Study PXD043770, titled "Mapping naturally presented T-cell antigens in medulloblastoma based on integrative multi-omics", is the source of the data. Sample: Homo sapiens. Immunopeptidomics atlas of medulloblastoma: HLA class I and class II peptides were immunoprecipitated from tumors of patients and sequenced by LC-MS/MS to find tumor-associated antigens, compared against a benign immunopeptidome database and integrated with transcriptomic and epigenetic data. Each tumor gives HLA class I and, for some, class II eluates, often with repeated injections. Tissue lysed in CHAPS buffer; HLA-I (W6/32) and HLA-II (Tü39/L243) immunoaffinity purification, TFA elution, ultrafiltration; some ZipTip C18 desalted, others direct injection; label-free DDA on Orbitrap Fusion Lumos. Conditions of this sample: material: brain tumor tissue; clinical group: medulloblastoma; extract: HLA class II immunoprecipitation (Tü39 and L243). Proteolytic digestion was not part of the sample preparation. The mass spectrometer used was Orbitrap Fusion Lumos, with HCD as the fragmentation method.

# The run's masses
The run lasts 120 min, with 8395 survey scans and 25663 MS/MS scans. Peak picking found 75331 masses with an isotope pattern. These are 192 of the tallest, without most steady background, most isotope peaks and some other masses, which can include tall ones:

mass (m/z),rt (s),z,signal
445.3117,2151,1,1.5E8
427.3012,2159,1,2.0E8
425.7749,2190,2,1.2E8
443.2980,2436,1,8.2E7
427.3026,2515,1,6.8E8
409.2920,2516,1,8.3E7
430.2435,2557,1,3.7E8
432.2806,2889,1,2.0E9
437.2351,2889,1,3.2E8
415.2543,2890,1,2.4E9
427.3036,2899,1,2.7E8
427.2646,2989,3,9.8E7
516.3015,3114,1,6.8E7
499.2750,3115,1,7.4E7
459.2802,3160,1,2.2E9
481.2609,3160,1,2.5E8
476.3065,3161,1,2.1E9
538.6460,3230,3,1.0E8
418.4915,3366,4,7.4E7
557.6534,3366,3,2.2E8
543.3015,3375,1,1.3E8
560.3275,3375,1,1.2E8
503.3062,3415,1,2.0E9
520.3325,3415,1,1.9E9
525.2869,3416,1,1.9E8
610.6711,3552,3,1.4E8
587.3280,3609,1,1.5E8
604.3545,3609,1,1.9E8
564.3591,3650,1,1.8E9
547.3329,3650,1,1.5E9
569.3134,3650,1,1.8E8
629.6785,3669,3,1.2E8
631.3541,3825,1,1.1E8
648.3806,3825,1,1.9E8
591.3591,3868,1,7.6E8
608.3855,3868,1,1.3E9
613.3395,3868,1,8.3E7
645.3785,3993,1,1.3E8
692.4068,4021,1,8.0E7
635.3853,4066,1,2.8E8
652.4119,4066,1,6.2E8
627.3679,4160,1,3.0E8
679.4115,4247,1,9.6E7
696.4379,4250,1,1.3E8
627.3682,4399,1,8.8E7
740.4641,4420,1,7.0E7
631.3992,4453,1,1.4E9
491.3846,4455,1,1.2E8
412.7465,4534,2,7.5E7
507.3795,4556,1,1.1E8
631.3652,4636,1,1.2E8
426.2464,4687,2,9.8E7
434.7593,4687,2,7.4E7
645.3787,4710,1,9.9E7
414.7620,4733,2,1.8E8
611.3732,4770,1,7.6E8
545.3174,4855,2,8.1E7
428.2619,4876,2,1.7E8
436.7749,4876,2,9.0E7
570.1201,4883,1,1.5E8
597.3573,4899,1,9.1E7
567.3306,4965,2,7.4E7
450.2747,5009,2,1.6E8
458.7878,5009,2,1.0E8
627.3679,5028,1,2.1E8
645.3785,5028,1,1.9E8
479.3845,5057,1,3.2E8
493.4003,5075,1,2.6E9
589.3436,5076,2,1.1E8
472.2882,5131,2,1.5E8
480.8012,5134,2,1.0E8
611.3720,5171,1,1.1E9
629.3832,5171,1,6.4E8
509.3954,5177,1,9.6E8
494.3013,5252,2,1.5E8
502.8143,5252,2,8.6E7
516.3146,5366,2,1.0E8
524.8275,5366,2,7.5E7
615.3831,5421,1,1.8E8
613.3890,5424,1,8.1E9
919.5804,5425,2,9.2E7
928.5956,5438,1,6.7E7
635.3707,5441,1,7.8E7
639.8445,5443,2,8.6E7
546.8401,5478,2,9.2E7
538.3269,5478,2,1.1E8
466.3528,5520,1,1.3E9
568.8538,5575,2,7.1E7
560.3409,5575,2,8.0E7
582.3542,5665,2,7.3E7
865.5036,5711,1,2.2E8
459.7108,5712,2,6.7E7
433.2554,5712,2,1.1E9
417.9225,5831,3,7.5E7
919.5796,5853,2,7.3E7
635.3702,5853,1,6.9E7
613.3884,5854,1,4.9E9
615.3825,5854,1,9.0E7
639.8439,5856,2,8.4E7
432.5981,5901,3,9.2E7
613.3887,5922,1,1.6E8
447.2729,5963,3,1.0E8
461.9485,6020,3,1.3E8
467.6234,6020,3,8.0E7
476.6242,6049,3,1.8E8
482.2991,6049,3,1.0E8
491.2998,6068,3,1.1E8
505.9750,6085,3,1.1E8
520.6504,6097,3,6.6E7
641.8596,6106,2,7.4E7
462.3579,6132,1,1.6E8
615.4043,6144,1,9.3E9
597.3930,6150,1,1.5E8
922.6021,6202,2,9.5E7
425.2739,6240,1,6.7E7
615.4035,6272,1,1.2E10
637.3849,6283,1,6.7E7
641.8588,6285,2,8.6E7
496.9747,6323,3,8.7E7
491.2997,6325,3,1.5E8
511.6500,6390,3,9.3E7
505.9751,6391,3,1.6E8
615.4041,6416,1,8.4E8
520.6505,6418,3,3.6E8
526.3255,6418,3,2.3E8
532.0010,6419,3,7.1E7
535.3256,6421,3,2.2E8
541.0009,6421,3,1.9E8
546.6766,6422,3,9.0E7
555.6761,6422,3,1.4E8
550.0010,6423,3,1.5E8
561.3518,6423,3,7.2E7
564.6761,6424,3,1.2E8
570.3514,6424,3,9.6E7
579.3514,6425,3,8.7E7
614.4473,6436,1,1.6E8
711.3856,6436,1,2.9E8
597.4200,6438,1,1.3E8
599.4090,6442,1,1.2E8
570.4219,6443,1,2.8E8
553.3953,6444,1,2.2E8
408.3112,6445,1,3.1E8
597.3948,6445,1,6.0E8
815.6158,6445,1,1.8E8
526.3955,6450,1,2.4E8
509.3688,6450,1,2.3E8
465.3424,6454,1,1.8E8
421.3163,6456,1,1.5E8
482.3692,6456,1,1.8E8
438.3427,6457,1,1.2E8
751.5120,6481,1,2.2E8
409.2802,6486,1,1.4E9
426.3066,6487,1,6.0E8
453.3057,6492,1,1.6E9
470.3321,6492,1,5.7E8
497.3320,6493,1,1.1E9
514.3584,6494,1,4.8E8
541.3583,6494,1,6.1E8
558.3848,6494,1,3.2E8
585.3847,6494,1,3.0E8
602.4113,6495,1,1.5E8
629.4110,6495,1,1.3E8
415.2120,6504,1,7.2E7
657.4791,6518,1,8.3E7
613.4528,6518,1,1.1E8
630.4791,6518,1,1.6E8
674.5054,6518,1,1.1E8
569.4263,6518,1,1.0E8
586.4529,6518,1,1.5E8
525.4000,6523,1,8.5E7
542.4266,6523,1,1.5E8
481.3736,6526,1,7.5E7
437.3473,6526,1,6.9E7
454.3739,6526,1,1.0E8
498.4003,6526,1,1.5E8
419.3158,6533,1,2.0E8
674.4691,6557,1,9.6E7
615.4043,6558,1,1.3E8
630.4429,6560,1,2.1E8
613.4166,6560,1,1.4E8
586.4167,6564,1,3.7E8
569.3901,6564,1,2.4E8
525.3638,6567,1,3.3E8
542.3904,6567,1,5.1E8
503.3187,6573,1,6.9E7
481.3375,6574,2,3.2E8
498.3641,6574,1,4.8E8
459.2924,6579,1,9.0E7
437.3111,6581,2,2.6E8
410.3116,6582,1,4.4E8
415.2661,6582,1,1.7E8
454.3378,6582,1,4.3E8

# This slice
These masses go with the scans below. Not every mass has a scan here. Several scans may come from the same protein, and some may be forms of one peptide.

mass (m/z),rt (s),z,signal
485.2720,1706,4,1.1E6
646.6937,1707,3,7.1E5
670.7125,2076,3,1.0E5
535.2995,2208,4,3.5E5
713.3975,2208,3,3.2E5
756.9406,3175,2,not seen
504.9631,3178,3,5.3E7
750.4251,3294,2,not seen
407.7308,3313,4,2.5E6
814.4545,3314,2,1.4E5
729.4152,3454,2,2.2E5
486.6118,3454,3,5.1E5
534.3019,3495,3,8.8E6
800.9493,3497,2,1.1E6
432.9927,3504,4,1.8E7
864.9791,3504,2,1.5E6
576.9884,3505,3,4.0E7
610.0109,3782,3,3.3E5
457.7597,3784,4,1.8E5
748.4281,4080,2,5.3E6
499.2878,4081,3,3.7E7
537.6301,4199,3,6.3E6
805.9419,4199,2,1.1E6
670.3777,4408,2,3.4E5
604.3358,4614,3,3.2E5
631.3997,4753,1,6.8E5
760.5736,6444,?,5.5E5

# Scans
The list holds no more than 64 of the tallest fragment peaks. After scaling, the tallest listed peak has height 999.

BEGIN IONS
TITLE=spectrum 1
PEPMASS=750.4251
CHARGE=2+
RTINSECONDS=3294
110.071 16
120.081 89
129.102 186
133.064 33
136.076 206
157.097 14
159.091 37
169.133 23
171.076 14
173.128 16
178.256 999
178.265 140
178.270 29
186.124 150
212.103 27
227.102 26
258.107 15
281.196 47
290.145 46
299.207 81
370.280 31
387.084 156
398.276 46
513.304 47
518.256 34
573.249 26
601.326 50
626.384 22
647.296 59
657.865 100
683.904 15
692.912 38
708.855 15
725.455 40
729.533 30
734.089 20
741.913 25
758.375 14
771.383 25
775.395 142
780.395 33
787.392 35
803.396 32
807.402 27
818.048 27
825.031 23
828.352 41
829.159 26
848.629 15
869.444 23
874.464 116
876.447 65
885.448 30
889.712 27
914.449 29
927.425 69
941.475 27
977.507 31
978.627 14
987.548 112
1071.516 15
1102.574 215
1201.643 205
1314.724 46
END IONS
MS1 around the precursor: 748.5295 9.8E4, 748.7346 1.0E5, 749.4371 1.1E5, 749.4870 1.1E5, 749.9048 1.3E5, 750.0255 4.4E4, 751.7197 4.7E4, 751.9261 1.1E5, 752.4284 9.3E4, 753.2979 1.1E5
Assignment: GKIVDLVKELDRD 0.99
Source protein: Alpha-1-antitrypsin (SERPINA1, P01009)
Peak annotations: 290.15 y2 | 518.26 y4 | 647.30 y5 | 775.40 y6 | 874.46 y7 | 987.55 y8 | 1102.57 y9 | 1201.64 y10 | 601.33 y10^2+ | 1314.72 y11 | 657.87 y11^2+ | 186.12 b2 | 299.21 b3 | 398.28 b4 | 513.30 b5 | 626.38 b6 | 725.46 b7 | 683.90 b12^2+ | 758.38 y6-NH3 | 281.20 b3-H2O | 370.28 a4 | 741.91 precursor-NH3^2+

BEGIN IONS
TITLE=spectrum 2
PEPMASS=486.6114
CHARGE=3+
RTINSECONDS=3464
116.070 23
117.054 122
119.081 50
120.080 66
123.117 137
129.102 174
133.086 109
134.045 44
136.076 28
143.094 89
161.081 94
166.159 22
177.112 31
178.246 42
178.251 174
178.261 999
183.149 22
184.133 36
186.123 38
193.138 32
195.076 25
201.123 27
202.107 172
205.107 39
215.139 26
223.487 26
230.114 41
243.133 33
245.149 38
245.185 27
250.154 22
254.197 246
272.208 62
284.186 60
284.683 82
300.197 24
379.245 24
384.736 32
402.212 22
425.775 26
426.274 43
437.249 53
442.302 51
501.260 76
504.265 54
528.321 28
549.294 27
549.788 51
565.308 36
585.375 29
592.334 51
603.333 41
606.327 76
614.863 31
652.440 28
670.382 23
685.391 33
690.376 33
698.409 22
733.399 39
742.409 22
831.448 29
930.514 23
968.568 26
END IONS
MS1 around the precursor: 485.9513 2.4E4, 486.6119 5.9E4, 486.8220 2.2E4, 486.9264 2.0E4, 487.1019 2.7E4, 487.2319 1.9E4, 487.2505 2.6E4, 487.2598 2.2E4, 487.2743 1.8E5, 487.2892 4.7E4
Assignment: TQGKIVDLVKELD 0.90
Source protein: Alpha-1-antitrypsin (SERPINA1, P01009)
Peak annotations: 134.05 y1 | 504.27 y4 | 603.33 y5 | 831.45 y7 | 930.51 y8 | 614.86 y11^2+ | 230.11 b2 | 528.32 b5 | 742.41 b7 | 698.41 y6-H2O | 670.38 y12-NH3^2+

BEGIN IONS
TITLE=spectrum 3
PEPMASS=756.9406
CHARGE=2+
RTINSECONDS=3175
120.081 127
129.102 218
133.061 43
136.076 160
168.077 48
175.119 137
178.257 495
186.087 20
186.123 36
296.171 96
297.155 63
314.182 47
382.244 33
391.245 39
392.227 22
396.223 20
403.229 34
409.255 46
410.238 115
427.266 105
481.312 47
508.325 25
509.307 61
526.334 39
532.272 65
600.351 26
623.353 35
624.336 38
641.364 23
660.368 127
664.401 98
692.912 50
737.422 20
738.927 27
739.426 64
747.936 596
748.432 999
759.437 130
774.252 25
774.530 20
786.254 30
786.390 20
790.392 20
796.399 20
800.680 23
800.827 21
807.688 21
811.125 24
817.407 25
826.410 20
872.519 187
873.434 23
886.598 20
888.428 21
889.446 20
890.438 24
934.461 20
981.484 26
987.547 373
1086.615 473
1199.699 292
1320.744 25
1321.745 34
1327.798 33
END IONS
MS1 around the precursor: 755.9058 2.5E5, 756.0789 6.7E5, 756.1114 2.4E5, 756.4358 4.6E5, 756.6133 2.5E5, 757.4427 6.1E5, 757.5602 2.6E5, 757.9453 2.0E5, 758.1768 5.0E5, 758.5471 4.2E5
Assignment: QGKIVDLVKELDR 0.99
Source protein: Alpha-1-antitrypsin (SERPINA1, P01009)
Peak annotations: 175.12 y1 | 403.23 y3 | 532.27 y4 | 660.37 y5 | 759.44 y6 | 872.52 y7 | 987.55 y8 | 1086.62 y9 | 1199.70 y10 | 600.35 y10^2+ | 1327.80 y11 | 664.40 y11^2+ | 692.91 y12^2+ | 186.09 b2 | 314.18 b3 | 427.27 b4 | 526.33 b5 | 641.36 b6 | 168.08 b2-H2O | 296.17 b3-H2O | 297.16 b3-NH3 | 409.26 b4-H2O | 410.24 b4-NH3 | 508.33 b5-H2O | 509.31 b5-NH3 | 623.35 b6-H2O | 624.34 b6-NH3 | 737.42 b7-NH3 | 1320.74 b12-H2O | 1321.75 b12-NH3 | 747.94 precursor-H2O^2+ | 748.43 precursor-NH3^2+ | 186.12 GK internal

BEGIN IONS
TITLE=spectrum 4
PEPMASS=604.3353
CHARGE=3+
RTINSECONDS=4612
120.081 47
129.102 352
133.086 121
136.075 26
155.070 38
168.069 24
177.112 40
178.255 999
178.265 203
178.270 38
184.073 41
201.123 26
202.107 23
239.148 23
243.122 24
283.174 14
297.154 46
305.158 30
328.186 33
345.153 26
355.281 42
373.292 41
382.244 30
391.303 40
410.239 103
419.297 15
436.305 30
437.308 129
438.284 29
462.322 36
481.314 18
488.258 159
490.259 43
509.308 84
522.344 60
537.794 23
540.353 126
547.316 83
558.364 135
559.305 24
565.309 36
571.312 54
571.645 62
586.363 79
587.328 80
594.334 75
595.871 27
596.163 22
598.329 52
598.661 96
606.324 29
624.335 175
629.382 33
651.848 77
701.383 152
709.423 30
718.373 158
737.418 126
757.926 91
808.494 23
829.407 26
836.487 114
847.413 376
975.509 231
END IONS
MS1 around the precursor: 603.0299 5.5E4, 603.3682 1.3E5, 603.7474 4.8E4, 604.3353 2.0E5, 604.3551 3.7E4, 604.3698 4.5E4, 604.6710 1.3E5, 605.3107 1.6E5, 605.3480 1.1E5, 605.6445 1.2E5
Assignment: [-17.0265]-QGKIVDLVKELDRDTV 0.99
Source protein: Alpha-1-antitrypsin (SERPINA1, P01009)
Peak annotations: 490.26 y4 | 718.37 y6 | 847.41 y7 | 975.51 y8 | 488.26 y8^2+ | 537.79 y9^2+ | 594.33 y10^2+ | 651.85 y11^2+ | 701.38 y12^2+ | 757.93 y13^2+ | 297.15 b3 | 410.24 b4 | 509.31 b5 | 624.34 b6 | 737.42 b7 | 836.49 b8 | 547.32 b10^2+ | 201.12 y2-H2O | 829.41 y7-H2O | 606.32 b6-H2O | 382.24 a4 | 481.31 a5 | 709.42 a7 | 808.49 a8 | 598.33 precursor-H2O^3+ | 598.66 precursor-NH3^3+ | 328.19 IVD internal

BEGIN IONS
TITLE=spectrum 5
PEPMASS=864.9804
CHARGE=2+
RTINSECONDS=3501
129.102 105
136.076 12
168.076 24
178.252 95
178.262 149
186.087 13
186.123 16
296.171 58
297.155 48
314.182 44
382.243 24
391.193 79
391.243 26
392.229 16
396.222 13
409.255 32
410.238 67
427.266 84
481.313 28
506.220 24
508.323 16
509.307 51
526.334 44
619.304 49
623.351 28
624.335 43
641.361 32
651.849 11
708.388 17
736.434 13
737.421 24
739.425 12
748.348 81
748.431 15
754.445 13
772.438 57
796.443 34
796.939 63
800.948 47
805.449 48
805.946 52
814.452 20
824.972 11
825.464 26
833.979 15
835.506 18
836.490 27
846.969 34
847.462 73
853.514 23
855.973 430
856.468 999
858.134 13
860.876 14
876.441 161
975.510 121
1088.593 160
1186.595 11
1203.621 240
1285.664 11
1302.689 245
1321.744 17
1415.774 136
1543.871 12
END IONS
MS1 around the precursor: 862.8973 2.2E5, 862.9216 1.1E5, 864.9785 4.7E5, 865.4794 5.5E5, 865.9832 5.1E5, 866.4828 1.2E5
Relative to scan 3, this peptide measures about 216.08 Da heavier. Shared peaks include scan 3's b2, b3, b4, b5 and b6. Shifted by that mass: that scan's y1 to 391.19 (y3 here), y3 to 619.30 (y5 here), y4 to 748.35 (y6 here), y5 to 876.44 (y7 here), y6 to 975.51 (y8 here).
Assignment: QGKIVDLVKELDRDT 0.99
Source protein: Alpha-1-antitrypsin (SERPINA1, P01009)
Peak annotations: 391.19 y3 | 506.22 y4 | 619.30 y5 | 748.35 y6 | 876.44 y7 | 975.51 y8 | 1088.59 y9 | 1203.62 y10 | 1302.69 y11 | 651.85 y11^2+ | 1415.77 y12 | 708.39 y12^2+ | 1543.87 y13 | 772.44 y13^2+ | 800.95 y14^2+ | 186.09 b2 | 314.18 b3 | 427.27 b4 | 526.33 b5 | 641.36 b6 | 754.45 b7 | 853.51 b8 | 805.45 b14^2+ | 1186.60 y10-NH3 | 1285.66 y11-NH3 | 168.08 b2-H2O | 296.17 b3-H2O | 297.16 b3-NH3 | 409.26 b4-H2O | 410.24 b4-NH3 | 508.32 b5-H2O | 509.31 b5-NH3 | 623.35 b6-H2O | 624.34 b6-NH3 | 736.43 b7-H2O | 737.42 b7-NH3 | 835.51 b8-H2O | 836.49 b8-NH3 | 1321.74 b12-NH3 | 739.43 b13-NH3^2+ | 796.44 b14-H2O^2+ | 796.94 b14-NH3^2+ | 855.97 precursor-H2O^2+ | 856.47 precursor-NH3^2+ | 186.12 GK internal | 805.95 b14^2+ isotope

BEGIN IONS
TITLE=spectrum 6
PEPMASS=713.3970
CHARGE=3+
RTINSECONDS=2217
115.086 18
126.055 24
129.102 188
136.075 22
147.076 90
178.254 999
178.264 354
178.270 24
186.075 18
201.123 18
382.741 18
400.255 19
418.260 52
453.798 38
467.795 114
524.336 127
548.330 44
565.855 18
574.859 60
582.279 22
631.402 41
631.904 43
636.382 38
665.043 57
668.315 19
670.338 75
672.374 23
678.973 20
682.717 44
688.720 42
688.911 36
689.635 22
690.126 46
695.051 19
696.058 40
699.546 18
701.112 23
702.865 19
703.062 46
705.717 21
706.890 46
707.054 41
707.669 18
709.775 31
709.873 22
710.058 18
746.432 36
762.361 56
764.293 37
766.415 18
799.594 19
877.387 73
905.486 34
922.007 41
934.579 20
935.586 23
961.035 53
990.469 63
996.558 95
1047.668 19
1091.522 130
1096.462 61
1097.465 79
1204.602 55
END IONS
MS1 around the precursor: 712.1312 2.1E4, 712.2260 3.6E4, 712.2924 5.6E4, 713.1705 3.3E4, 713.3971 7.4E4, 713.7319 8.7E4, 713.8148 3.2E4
Assignment: LSKAVHKAVLTIDEKGTEAAG 0.99
Source protein: Alpha-1-antitrypsin (SERPINA1, P01009)
Peak annotations: 147.08 y2 | 762.36 y8 | 877.39 y9 | 990.47 y10 | 1091.52 y11 | 1204.60 y12 | 905.49 y18^2+ | 201.12 b2 | 400.26 b4 | 636.38 b6 | 382.74 b7^2+ | 418.26 b8^2+ | 934.58 b9 | 467.80 b9^2+ | 1047.67 b10 | 524.34 b10^2+ | 574.86 b11^2+ | 631.40 b12^2+ | 688.91 b13^2+ | 961.04 b18^2+ | 996.56 b19^2+ | 565.86 b11-H2O^2+ | 631.90 b12^2+ isotope | 935.59 b9 isotope

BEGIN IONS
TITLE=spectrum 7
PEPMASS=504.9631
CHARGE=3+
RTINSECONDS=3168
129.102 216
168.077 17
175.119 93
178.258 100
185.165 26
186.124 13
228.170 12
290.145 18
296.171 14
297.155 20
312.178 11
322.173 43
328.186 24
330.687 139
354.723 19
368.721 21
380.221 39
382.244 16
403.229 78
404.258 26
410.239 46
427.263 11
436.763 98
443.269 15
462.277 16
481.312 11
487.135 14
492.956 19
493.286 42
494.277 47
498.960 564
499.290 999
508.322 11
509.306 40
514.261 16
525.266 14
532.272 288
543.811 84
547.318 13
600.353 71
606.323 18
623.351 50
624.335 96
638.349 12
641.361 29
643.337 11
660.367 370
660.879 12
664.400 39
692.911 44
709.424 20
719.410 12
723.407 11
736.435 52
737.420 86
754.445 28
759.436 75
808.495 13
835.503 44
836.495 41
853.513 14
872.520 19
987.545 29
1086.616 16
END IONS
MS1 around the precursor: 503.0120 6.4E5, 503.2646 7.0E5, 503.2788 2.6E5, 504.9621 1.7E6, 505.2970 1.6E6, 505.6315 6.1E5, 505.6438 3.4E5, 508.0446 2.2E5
The same neutral mass as scan 3, in a different charge state and at about the same time. Recurring here: scan 3's y5, y6, y7, y8, y9, y10^2+, y11^2+ and y12^2+.
Assignment: QGKIVDLVKELDR 0.99
Source protein: Alpha-1-antitrypsin (SERPINA1, P01009)
Peak annotations: 175.12 y1 | 290.15 y2 | 403.23 y3 | 532.27 y4 | 660.37 y5 | 330.69 y5^2+ | 759.44 y6 | 380.22 y6^2+ | 872.52 y7 | 436.76 y7^2+ | 987.55 y8 | 494.28 y8^2+ | 1086.62 y9 | 543.81 y9^2+ | 600.35 y10^2+ | 664.40 y11^2+ | 443.27 y11^3+ | 692.91 y12^2+ | 462.28 y12^3+ | 427.26 b4 | 641.36 b6 | 754.45 b7 | 853.51 b8 | 514.26 y4-H2O | 643.34 y5-NH3 | 322.17 y5-NH3^2+ | 168.08 b2-H2O | 296.17 b3-H2O | 297.16 b3-NH3 | 410.24 b4-NH3 | 508.32 b5-H2O | 509.31 b5-NH3 | 623.35 b6-H2O | 624.34 b6-NH3 | 312.18 b6-H2O^2+ | 736.44 b7-H2O | 737.42 b7-NH3 | 368.72 b7-H2O^2+ | 835.50 b8-H2O | 547.32 b10-NH3^2+ | 660.88 b12-H2O^2+ | 498.96 precursor-H2O^3+ | 499.29 precursor-NH3^3+ | 186.12 GK internal | 228.17 VK internal | 328.19 IVD internal

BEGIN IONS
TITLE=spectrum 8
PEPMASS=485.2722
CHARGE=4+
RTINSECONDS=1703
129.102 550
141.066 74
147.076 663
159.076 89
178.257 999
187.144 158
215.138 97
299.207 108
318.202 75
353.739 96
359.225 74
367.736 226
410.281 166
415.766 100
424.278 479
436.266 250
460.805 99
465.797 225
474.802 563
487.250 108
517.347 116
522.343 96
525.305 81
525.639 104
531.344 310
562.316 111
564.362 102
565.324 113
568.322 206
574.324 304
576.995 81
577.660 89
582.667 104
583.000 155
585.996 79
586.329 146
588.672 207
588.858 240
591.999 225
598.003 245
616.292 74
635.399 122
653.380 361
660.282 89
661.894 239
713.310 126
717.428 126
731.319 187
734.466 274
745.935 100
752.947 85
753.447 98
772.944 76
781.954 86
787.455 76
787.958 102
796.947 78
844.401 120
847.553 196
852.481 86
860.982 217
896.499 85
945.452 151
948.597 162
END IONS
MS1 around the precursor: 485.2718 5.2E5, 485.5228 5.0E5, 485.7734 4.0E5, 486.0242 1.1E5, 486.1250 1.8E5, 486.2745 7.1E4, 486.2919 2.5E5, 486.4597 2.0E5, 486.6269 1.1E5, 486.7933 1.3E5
Against scan 6, this peptide measures about 200.11 Da lighter. Recurring here: that scan's y2. Shifted by that mass, divided by the ion's charge: scan 6's b6 to 436.27 (b4 here), b8^2+ to 318.20 (b6^2+ here), b9 to 734.47 (b7 here), b9^2+ to 367.74 (b7^2+ here), b10 to 847.55 (b8 here).
Assignment: KAVHKAVLTIDEKGTEAAG 0.99
Source protein: Alpha-1-antitrypsin (SERPINA1, P01009)
Peak annotations: 147.08 y2 | 299.21 b3 | 436.27 b4 | 564.36 b5 | 635.40 b6 | 318.20 b6^2+ | 734.47 b7 | 367.74 b7^2+ | 847.55 b8 | 424.28 b8^2+ | 948.60 b9 | 474.80 b9^2+ | 531.34 b10^2+ | 588.86 b11^2+ | 653.38 b12^2+ | 717.43 b13^2+ | 745.94 b14^2+ | 860.98 b16^2+ | 574.32 b16^3+ | 896.50 b17^2+ | 598.00 b17^3+ | 616.29 y7-NH3 | 359.23 b7-NH3^2+ | 415.77 b8-NH3^2+ | 465.80 b9-H2O^2+ | 522.34 b10-H2O^2+ | 787.46 b15-H2O^2+ | 141.07 GT-H2O internal | 159.08 GT internal | 187.14 LT-CO internal | 215.14 LT internal | 787.96 b15-H2O^2+ isotope

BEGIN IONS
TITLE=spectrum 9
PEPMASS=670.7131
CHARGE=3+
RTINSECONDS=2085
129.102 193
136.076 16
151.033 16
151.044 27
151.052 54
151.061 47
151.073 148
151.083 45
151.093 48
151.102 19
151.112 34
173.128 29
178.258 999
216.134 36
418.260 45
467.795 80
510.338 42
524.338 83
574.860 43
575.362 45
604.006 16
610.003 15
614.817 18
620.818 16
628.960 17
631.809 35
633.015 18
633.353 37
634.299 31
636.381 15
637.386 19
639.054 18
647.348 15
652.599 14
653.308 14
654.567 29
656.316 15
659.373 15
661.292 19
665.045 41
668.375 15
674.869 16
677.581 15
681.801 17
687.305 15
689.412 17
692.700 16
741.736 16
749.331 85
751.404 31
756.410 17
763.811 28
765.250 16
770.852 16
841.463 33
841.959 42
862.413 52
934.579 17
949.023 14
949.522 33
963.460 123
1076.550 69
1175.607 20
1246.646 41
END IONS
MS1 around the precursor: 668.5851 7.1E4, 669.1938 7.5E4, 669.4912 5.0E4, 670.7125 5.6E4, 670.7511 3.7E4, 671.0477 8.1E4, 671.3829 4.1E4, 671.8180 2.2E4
Against scan 6, this peptide measures about 128.05 Da lighter. The peaks in common include scan 6's b6, b8^2+, b9, b9^2+, b10^2+ and b11^2+. Moved by the same mass: scan 6's y8 to 634.30 (y6 here), y9 to 749.33 (y7 here), y10 to 862.41 (y8 here), y11 to 963.46 (y9 here), y12 to 1076.55 (y10 here).
Assignment: LSKAVHKAVLTIDEKGTEA 0.99
Source protein: Alpha-1-antitrypsin (SERPINA1, P01009)
Peak annotations: 634.30 y6 | 749.33 y7 | 862.41 y8 | 963.46 y9 | 1076.55 y10 | 1175.61 y11 | 1246.65 y12 | 756.41 y14^2+ | 841.46 y16^2+ | 604.01 y17^3+ | 949.02 y18^2+ | 633.02 y18^3+ | 636.38 b6 | 418.26 b8^2+ | 934.58 b9 | 467.80 b9^2+ | 524.34 b10^2+ | 574.86 b11^2+ | 614.82 y12-H2O^2+ | 173.13 a2 | 665.05 precursor-NH3^3+ | 575.36 b11^2+ isotope | 633.35 y18^3+ isotope | 841.96 y16^2+ isotope

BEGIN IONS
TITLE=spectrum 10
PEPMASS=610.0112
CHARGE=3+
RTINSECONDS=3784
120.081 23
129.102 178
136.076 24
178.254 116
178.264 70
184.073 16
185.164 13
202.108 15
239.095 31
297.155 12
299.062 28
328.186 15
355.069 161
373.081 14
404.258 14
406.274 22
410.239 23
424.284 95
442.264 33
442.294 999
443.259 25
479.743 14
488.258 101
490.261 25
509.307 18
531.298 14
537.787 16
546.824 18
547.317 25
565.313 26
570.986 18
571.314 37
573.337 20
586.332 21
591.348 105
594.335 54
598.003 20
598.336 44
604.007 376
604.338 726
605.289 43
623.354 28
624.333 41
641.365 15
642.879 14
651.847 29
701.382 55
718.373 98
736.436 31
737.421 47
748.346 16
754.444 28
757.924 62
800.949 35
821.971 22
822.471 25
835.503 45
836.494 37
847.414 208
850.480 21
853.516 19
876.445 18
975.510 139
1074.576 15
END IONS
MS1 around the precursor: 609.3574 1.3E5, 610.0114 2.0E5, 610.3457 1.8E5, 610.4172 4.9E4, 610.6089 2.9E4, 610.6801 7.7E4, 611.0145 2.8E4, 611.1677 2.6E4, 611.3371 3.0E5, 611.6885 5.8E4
Compared with scan 4, this peptide measures about 17.03 Da heavier. The peaks in common include scan 4's y7, y8, y8^2+, y9^2+, y10^2+, y11^2+, y12^2+ and y13^2+. Moved by the same mass: scan 4's b6 to 641.37, b7 to 754.44, b8 to 853.52.
Assignment: QGKIVDLVKELDRDTV 0.99
Source protein: Alpha-1-antitrypsin (SERPINA1, P01009)
Peak annotations: 490.26 y4 | 605.29 y5 | 718.37 y6 | 847.41 y7 | 975.51 y8 | 488.26 y8^2+ | 1074.58 y9 | 537.79 y9^2+ | 594.34 y10^2+ | 651.85 y11^2+ | 701.38 y12^2+ | 757.92 y13^2+ | 821.97 y14^2+ | 850.48 y15^2+ | 641.37 b6 | 754.44 b7 | 853.52 b8 | 479.74 y8-NH3^2+ | 297.16 b3-NH3 | 410.24 b4-NH3 | 509.31 b5-NH3 | 623.35 b6-H2O | 624.33 b6-NH3 | 736.44 b7-H2O | 737.42 b7-NH3 | 835.50 b8-H2O | 836.49 b8-NH3 | 546.82 b10-H2O^2+ | 547.32 b10-NH3^2+ | 604.01 precursor-H2O^3+ | 604.34 precursor-NH3^3+ | 328.19 IVD internal | 822.47 y14^2+ isotope

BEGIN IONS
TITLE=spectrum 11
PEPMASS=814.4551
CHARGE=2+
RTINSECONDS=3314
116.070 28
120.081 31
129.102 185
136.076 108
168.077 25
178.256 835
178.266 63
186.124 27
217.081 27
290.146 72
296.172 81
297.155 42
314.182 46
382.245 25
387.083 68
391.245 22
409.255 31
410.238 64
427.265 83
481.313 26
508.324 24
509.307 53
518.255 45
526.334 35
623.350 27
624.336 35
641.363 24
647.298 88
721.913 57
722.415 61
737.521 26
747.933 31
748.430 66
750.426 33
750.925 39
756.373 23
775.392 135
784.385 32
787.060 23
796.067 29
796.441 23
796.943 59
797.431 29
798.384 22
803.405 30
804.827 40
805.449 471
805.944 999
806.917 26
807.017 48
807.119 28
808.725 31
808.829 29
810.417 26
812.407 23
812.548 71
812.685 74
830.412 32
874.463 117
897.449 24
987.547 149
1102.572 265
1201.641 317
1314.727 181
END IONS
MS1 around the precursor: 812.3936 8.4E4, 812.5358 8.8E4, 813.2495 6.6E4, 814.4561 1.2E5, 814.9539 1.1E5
Compared with scan 5, this peptide measures about 101.05 Da lighter. Recurring here: scan 5's b3, b4, b5 and b6. Moved by the same mass: that scan's y3 to 290.15 (y2 here), y5 to 518.26 (y4 here), y6 to 647.30 (y5 here), y7 to 775.39 (y6 here), y8 to 874.46 (y7 here).
Assignment: QGKIVDLVKELDRD 0.99
Source protein: Alpha-1-antitrypsin (SERPINA1, P01009)
Peak annotations: 290.15 y2 | 518.26 y4 | 647.30 y5 | 775.39 y6 | 874.46 y7 | 987.55 y8 | 1102.57 y9 | 1201.64 y10 | 1314.73 y11 | 721.91 y12^2+ | 750.43 y13^2+ | 314.18 b3 | 427.27 b4 | 526.33 b5 | 641.36 b6 | 747.93 b13^2+ | 168.08 b2-H2O | 296.17 b3-H2O | 297.16 b3-NH3 | 409.26 b4-H2O | 410.24 b4-NH3 | 508.32 b5-H2O | 509.31 b5-NH3 | 623.35 b6-H2O | 624.34 b6-NH3 | 805.45 precursor-H2O^2+ | 805.94 precursor-NH3^2+ | 186.12 GK internal | 722.42 y12^2+ isotope | 750.93 y13^2+ isotope

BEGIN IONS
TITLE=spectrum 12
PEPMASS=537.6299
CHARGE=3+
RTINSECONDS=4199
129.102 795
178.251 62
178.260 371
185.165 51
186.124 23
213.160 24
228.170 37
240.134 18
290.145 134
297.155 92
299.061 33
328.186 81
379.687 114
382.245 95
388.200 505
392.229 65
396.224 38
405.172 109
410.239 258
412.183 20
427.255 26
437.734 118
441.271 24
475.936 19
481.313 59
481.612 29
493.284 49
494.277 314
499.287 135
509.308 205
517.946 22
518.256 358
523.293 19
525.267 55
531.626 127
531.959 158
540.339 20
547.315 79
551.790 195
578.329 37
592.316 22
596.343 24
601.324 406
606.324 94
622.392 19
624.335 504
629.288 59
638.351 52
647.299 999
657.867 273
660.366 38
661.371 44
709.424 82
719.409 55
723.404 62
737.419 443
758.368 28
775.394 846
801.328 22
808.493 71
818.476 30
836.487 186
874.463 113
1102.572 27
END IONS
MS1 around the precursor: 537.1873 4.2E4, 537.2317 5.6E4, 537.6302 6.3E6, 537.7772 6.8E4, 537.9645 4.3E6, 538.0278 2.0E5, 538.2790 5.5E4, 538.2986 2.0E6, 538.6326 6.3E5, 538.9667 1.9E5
Against scan 11, this peptide measures about 17.03 Da lighter. Shared peaks include scan 11's y2, y4, y5, y6, y7 and y9. Shifted by that mass: scan 11's b3 to 297.16, b4 to 410.24, b5 to 509.31, b6 to 624.34.
Assignment: [-17.0265]-QGKIVDLVKELDRD 0.99
Source protein: Alpha-1-antitrypsin (SERPINA1, P01009)
Peak annotations: 290.15 y2 | 405.17 y3 | 518.26 y4 | 647.30 y5 | 775.39 y6 | 388.20 y6^2+ | 874.46 y7 | 437.73 y7^2+ | 494.28 y8^2+ | 1102.57 y9 | 551.79 y9^2+ | 601.32 y10^2+ | 657.87 y11^2+ | 481.61 y12^3+ | 297.16 b3 | 410.24 b4 | 509.31 b5 | 624.34 b6 | 737.42 b7 | 836.49 b8 | 547.32 b10^2+ | 661.37 b12^2+ | 629.29 y5-H2O | 758.37 y6-NH3 | 379.69 y6-NH3^2+ | 592.32 y10-H2O^2+ | 392.23 b4-H2O | 606.32 b6-H2O | 719.41 b7-H2O | 818.48 b8-H2O | 382.25 a4 | 481.31 a5 | 596.34 a6 | 709.42 a7 | 808.49 a8 | 531.63 precursor-H2O^3+ | 531.96 precursor-NH3^3+ | 185.17 IV-CO internal | 186.12 GK internal | 213.16 IV internal | 228.17 VK internal | 328.19 IVD internal | 427.26 VDLV internal | 441.27 IVDL internal

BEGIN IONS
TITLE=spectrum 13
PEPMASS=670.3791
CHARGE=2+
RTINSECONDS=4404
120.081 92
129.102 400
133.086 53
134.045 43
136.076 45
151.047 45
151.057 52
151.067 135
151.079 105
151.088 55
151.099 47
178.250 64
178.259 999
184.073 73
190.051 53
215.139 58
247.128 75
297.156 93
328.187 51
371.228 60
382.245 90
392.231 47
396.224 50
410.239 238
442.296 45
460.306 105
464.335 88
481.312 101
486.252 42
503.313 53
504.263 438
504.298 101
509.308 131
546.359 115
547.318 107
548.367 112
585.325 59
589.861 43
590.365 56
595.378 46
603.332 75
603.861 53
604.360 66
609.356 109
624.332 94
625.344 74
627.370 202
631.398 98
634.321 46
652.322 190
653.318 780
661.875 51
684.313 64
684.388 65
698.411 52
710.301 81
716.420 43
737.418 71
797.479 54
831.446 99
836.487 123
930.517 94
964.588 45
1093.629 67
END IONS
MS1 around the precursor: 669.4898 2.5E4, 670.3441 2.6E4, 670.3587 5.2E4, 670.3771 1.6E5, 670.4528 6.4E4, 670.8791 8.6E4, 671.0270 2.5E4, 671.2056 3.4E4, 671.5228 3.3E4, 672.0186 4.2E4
Relative to scan 12, this peptide measures about 271.12 Da lighter. Recurring here: scan 12's b3, b4, b5, b6, b7, b8 and b10^2+. Moved by the same mass: scan 12's y3 to 134.05 (y1 here), y4 to 247.13 (y2 here), y6 to 504.26 (y4 here), y7 to 603.33 (y5 here), y9 to 831.45 (y7 here).
Assignment: [-17.0265]-QGKIVDLVKELD 0.99
Source protein: Alpha-1-antitrypsin (SERPINA1, P01009)
Peak annotations: 134.05 y1 | 247.13 y2 | 504.26 y4 | 603.33 y5 | 716.42 y6 | 831.45 y7 | 930.52 y8 | 297.16 b3 | 410.24 b4 | 509.31 b5 | 624.33 b6 | 737.42 b7 | 836.49 b8 | 964.59 b9 | 1093.63 b10 | 547.32 b10^2+ | 603.86 b11^2+ | 486.25 y4-H2O | 585.33 y5-H2O | 698.41 y6-H2O | 392.23 b4-H2O | 382.25 a4 | 481.31 a5 | 661.88 precursor-NH3^2+ | 328.19 IVD internal | 371.23 KEL internal | 604.36 b11^2+ isotope

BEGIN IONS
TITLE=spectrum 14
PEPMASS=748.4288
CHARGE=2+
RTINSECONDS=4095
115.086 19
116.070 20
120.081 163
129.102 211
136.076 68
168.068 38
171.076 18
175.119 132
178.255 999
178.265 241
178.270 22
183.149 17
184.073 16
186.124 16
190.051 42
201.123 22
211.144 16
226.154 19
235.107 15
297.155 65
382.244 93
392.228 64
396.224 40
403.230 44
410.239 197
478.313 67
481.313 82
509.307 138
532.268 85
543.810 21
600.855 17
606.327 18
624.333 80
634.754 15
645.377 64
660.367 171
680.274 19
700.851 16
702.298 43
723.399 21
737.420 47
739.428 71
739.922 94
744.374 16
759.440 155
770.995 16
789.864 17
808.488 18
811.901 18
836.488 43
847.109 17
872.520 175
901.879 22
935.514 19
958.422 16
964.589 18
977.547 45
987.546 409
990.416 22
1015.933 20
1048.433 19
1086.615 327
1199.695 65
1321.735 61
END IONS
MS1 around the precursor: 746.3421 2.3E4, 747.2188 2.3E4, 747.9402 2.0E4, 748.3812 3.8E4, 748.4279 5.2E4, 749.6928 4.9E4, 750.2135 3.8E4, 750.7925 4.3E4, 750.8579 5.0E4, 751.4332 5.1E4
Compared with scan 3, this peptide measures about 17.02 Da lighter. Shared peaks include that scan's y3, y4, y5, y6, y7, y8, y9 and y10. Moved by the same mass: scan 3's b3 to 297.16, b4 to 410.24, b5 to 509.31, b6 to 624.33.
Assignment: [-17.0265]-QGKIVDLVKELDR 0.99
Source protein: Alpha-1-antitrypsin (SERPINA1, P01009)
Peak annotations: 175.12 y1 | 403.23 y3 | 532.27 y4 | 660.37 y5 | 759.44 y6 | 872.52 y7 | 987.55 y8 | 1086.62 y9 | 543.81 y9^2+ | 1199.70 y10 | 297.16 b3 | 410.24 b4 | 509.31 b5 | 624.33 b6 | 737.42 b7 | 836.49 b8 | 964.59 b9 | 1321.74 b12 | 392.23 b4-H2O | 606.33 b6-H2O | 382.24 a4 | 481.31 a5 | 808.49 a8 | 739.43 precursor-H2O^2+ | 186.12 GK internal

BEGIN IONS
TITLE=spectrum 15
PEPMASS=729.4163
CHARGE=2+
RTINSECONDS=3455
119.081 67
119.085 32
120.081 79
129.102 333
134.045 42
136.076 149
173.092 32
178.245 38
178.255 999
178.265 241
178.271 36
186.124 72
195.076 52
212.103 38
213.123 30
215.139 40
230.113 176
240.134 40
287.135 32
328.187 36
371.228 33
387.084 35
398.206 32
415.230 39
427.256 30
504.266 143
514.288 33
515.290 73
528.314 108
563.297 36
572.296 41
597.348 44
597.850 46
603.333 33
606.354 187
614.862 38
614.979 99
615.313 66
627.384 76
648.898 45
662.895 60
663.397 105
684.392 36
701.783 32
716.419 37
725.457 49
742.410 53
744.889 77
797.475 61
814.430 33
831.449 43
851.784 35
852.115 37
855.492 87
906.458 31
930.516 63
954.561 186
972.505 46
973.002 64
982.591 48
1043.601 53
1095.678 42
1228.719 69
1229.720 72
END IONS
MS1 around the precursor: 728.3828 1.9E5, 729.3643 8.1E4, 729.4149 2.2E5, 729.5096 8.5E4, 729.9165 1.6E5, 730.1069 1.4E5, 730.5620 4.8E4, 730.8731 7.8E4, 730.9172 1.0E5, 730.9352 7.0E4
Same neutral mass as scan 2, at another charge and at about the same time. The peaks in common include that scan's b5, b7, y1, y4, y5, y7, y8 and y11^2+.
Assignment: TQGKIVDLVKELD 0.99
Source protein: Alpha-1-antitrypsin (SERPINA1, P01009)
Peak annotations: 134.05 y1 | 504.27 y4 | 603.33 y5 | 716.42 y6 | 831.45 y7 | 930.52 y8 | 1043.60 y9 | 1228.72 y11 | 614.86 y11^2+ | 230.11 b2 | 287.14 b3 | 415.23 b4 | 528.31 b5 | 627.38 b6 | 742.41 b7 | 855.49 b8 | 954.56 b9 | 606.35 b11^2+ | 662.90 b12^2+ | 212.10 b2-H2O | 398.21 b4-NH3 | 597.35 b11-H2O^2+ | 328.19 IVD internal | 371.23 KEL internal | 427.26 VDLV internal | 597.85 b11-H2O^2+ isotope | 1229.72 y11 isotope

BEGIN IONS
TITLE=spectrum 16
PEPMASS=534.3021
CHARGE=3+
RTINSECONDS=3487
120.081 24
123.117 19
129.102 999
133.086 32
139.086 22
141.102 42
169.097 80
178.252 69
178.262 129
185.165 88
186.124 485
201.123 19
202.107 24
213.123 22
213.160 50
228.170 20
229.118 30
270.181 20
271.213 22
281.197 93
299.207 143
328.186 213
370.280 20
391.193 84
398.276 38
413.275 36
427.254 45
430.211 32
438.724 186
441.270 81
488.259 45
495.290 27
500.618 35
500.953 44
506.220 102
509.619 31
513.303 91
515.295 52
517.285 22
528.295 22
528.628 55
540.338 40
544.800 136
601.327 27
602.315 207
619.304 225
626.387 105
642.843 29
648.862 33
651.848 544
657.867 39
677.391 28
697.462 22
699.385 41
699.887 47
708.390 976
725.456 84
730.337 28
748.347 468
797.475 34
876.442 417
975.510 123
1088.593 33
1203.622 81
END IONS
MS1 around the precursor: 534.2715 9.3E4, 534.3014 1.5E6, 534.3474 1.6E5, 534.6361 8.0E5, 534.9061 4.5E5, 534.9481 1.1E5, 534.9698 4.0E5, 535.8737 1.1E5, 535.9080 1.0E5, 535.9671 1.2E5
Compared with scan 1, the neutral mass is about 101.05 Da heavier. Recurring here: that scan's b2, b3, b4, b5, b6 and b7. Shifted by that mass: scan 1's y2 to 391.19 (y3 here), y4 to 619.30 (y5 here), y5 to 748.35 (y6 here), y6 to 876.44 (y7 here), y7 to 975.51 (y8 here).
Assignment: GKIVDLVKELDRDT 0.99
Source protein: Alpha-1-antitrypsin (SERPINA1, P01009)
Peak annotations: 391.19 y3 | 506.22 y4 | 619.30 y5 | 748.35 y6 | 876.44 y7 | 438.72 y7^2+ | 975.51 y8 | 488.26 y8^2+ | 1088.59 y9 | 544.80 y9^2+ | 1203.62 y10 | 602.32 y10^2+ | 651.85 y11^2+ | 708.39 y12^2+ | 515.30 y13^3+ | 186.12 b2 | 299.21 b3 | 398.28 b4 | 513.30 b5 | 626.39 b6 | 725.46 b7 | 730.34 y6-H2O | 430.21 y7-NH3^2+ | 642.84 y11-H2O^2+ | 699.39 y12-H2O^2+ | 169.10 b2-NH3 | 281.20 b3-H2O | 141.10 b3-H2O^2+ | 495.29 b5-H2O | 271.21 a3 | 370.28 a4 | 697.46 a7 | 528.30 precursor-H2O^3+ | 528.63 precursor-NH3^3+ | 185.17 IV-CO internal | 201.12 DL-CO internal | 213.16 IV internal | 228.17 VK internal | 229.12 DL internal | 328.19 IVD internal | 427.25 VDLV internal | 441.27 IVDL internal | 699.89 y12-H2O^2+ isotope

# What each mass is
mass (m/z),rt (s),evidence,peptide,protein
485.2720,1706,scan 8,KAVHKAVLTIDEKGTEAAG,SERPINA1
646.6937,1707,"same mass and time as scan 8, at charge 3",KAVHKAVLTIDEKGTEAAG,SERPINA1
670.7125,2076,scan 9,LSKAVHKAVLTIDEKGTEA,SERPINA1
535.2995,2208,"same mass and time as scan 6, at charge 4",LSKAVHKAVLTIDEKGTEAAG,SERPINA1
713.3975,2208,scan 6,LSKAVHKAVLTIDEKGTEAAG,SERPINA1
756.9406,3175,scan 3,QGKIVDLVKELDR,SERPINA1
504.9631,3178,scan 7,QGKIVDLVKELDR,SERPINA1
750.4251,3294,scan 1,GKIVDLVKELDRD,SERPINA1
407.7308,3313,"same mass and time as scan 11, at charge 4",QGKIVDLVKELDRD,SERPINA1
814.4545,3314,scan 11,QGKIVDLVKELDRD,SERPINA1
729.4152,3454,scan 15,TQGKIVDLVKELD,SERPINA1
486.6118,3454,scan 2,TQGKIVDLVKELD,SERPINA1
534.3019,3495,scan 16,GKIVDLVKELDRDT,SERPINA1
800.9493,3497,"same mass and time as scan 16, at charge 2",GKIVDLVKELDRDT,SERPINA1
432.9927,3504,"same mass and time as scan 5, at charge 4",QGKIVDLVKELDRDT,SERPINA1
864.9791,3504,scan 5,QGKIVDLVKELDRDT,SERPINA1
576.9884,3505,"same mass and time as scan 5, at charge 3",QGKIVDLVKELDRDT,SERPINA1
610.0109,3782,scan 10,QGKIVDLVKELDRDTV,SERPINA1
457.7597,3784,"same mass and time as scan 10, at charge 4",QGKIVDLVKELDRDTV,SERPINA1
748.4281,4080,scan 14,[-17.0265]-QGKIVDLVKELDR,SERPINA1
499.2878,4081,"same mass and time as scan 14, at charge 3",[-17.0265]-QGKIVDLVKELDR,SERPINA1
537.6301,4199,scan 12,[-17.0265]-QGKIVDLVKELDRD,SERPINA1
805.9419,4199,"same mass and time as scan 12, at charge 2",[-17.0265]-QGKIVDLVKELDRD,SERPINA1
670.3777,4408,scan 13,[-17.0265]-QGKIVDLVKELD,SERPINA1
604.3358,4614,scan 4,[-17.0265]-QGKIVDLVKELDRDTV,SERPINA1
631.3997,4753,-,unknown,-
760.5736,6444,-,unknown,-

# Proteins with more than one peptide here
- Scans 1, 2, 3, 4, 5, 6, 7, 8, 9, 10, 11, 12, 13, 14, 15 and 16: 11 peptides of Alpha-1-antitrypsin (SERPINA1, P01009). These scans cover residues 189-205 and 353-373 of its 418 residues.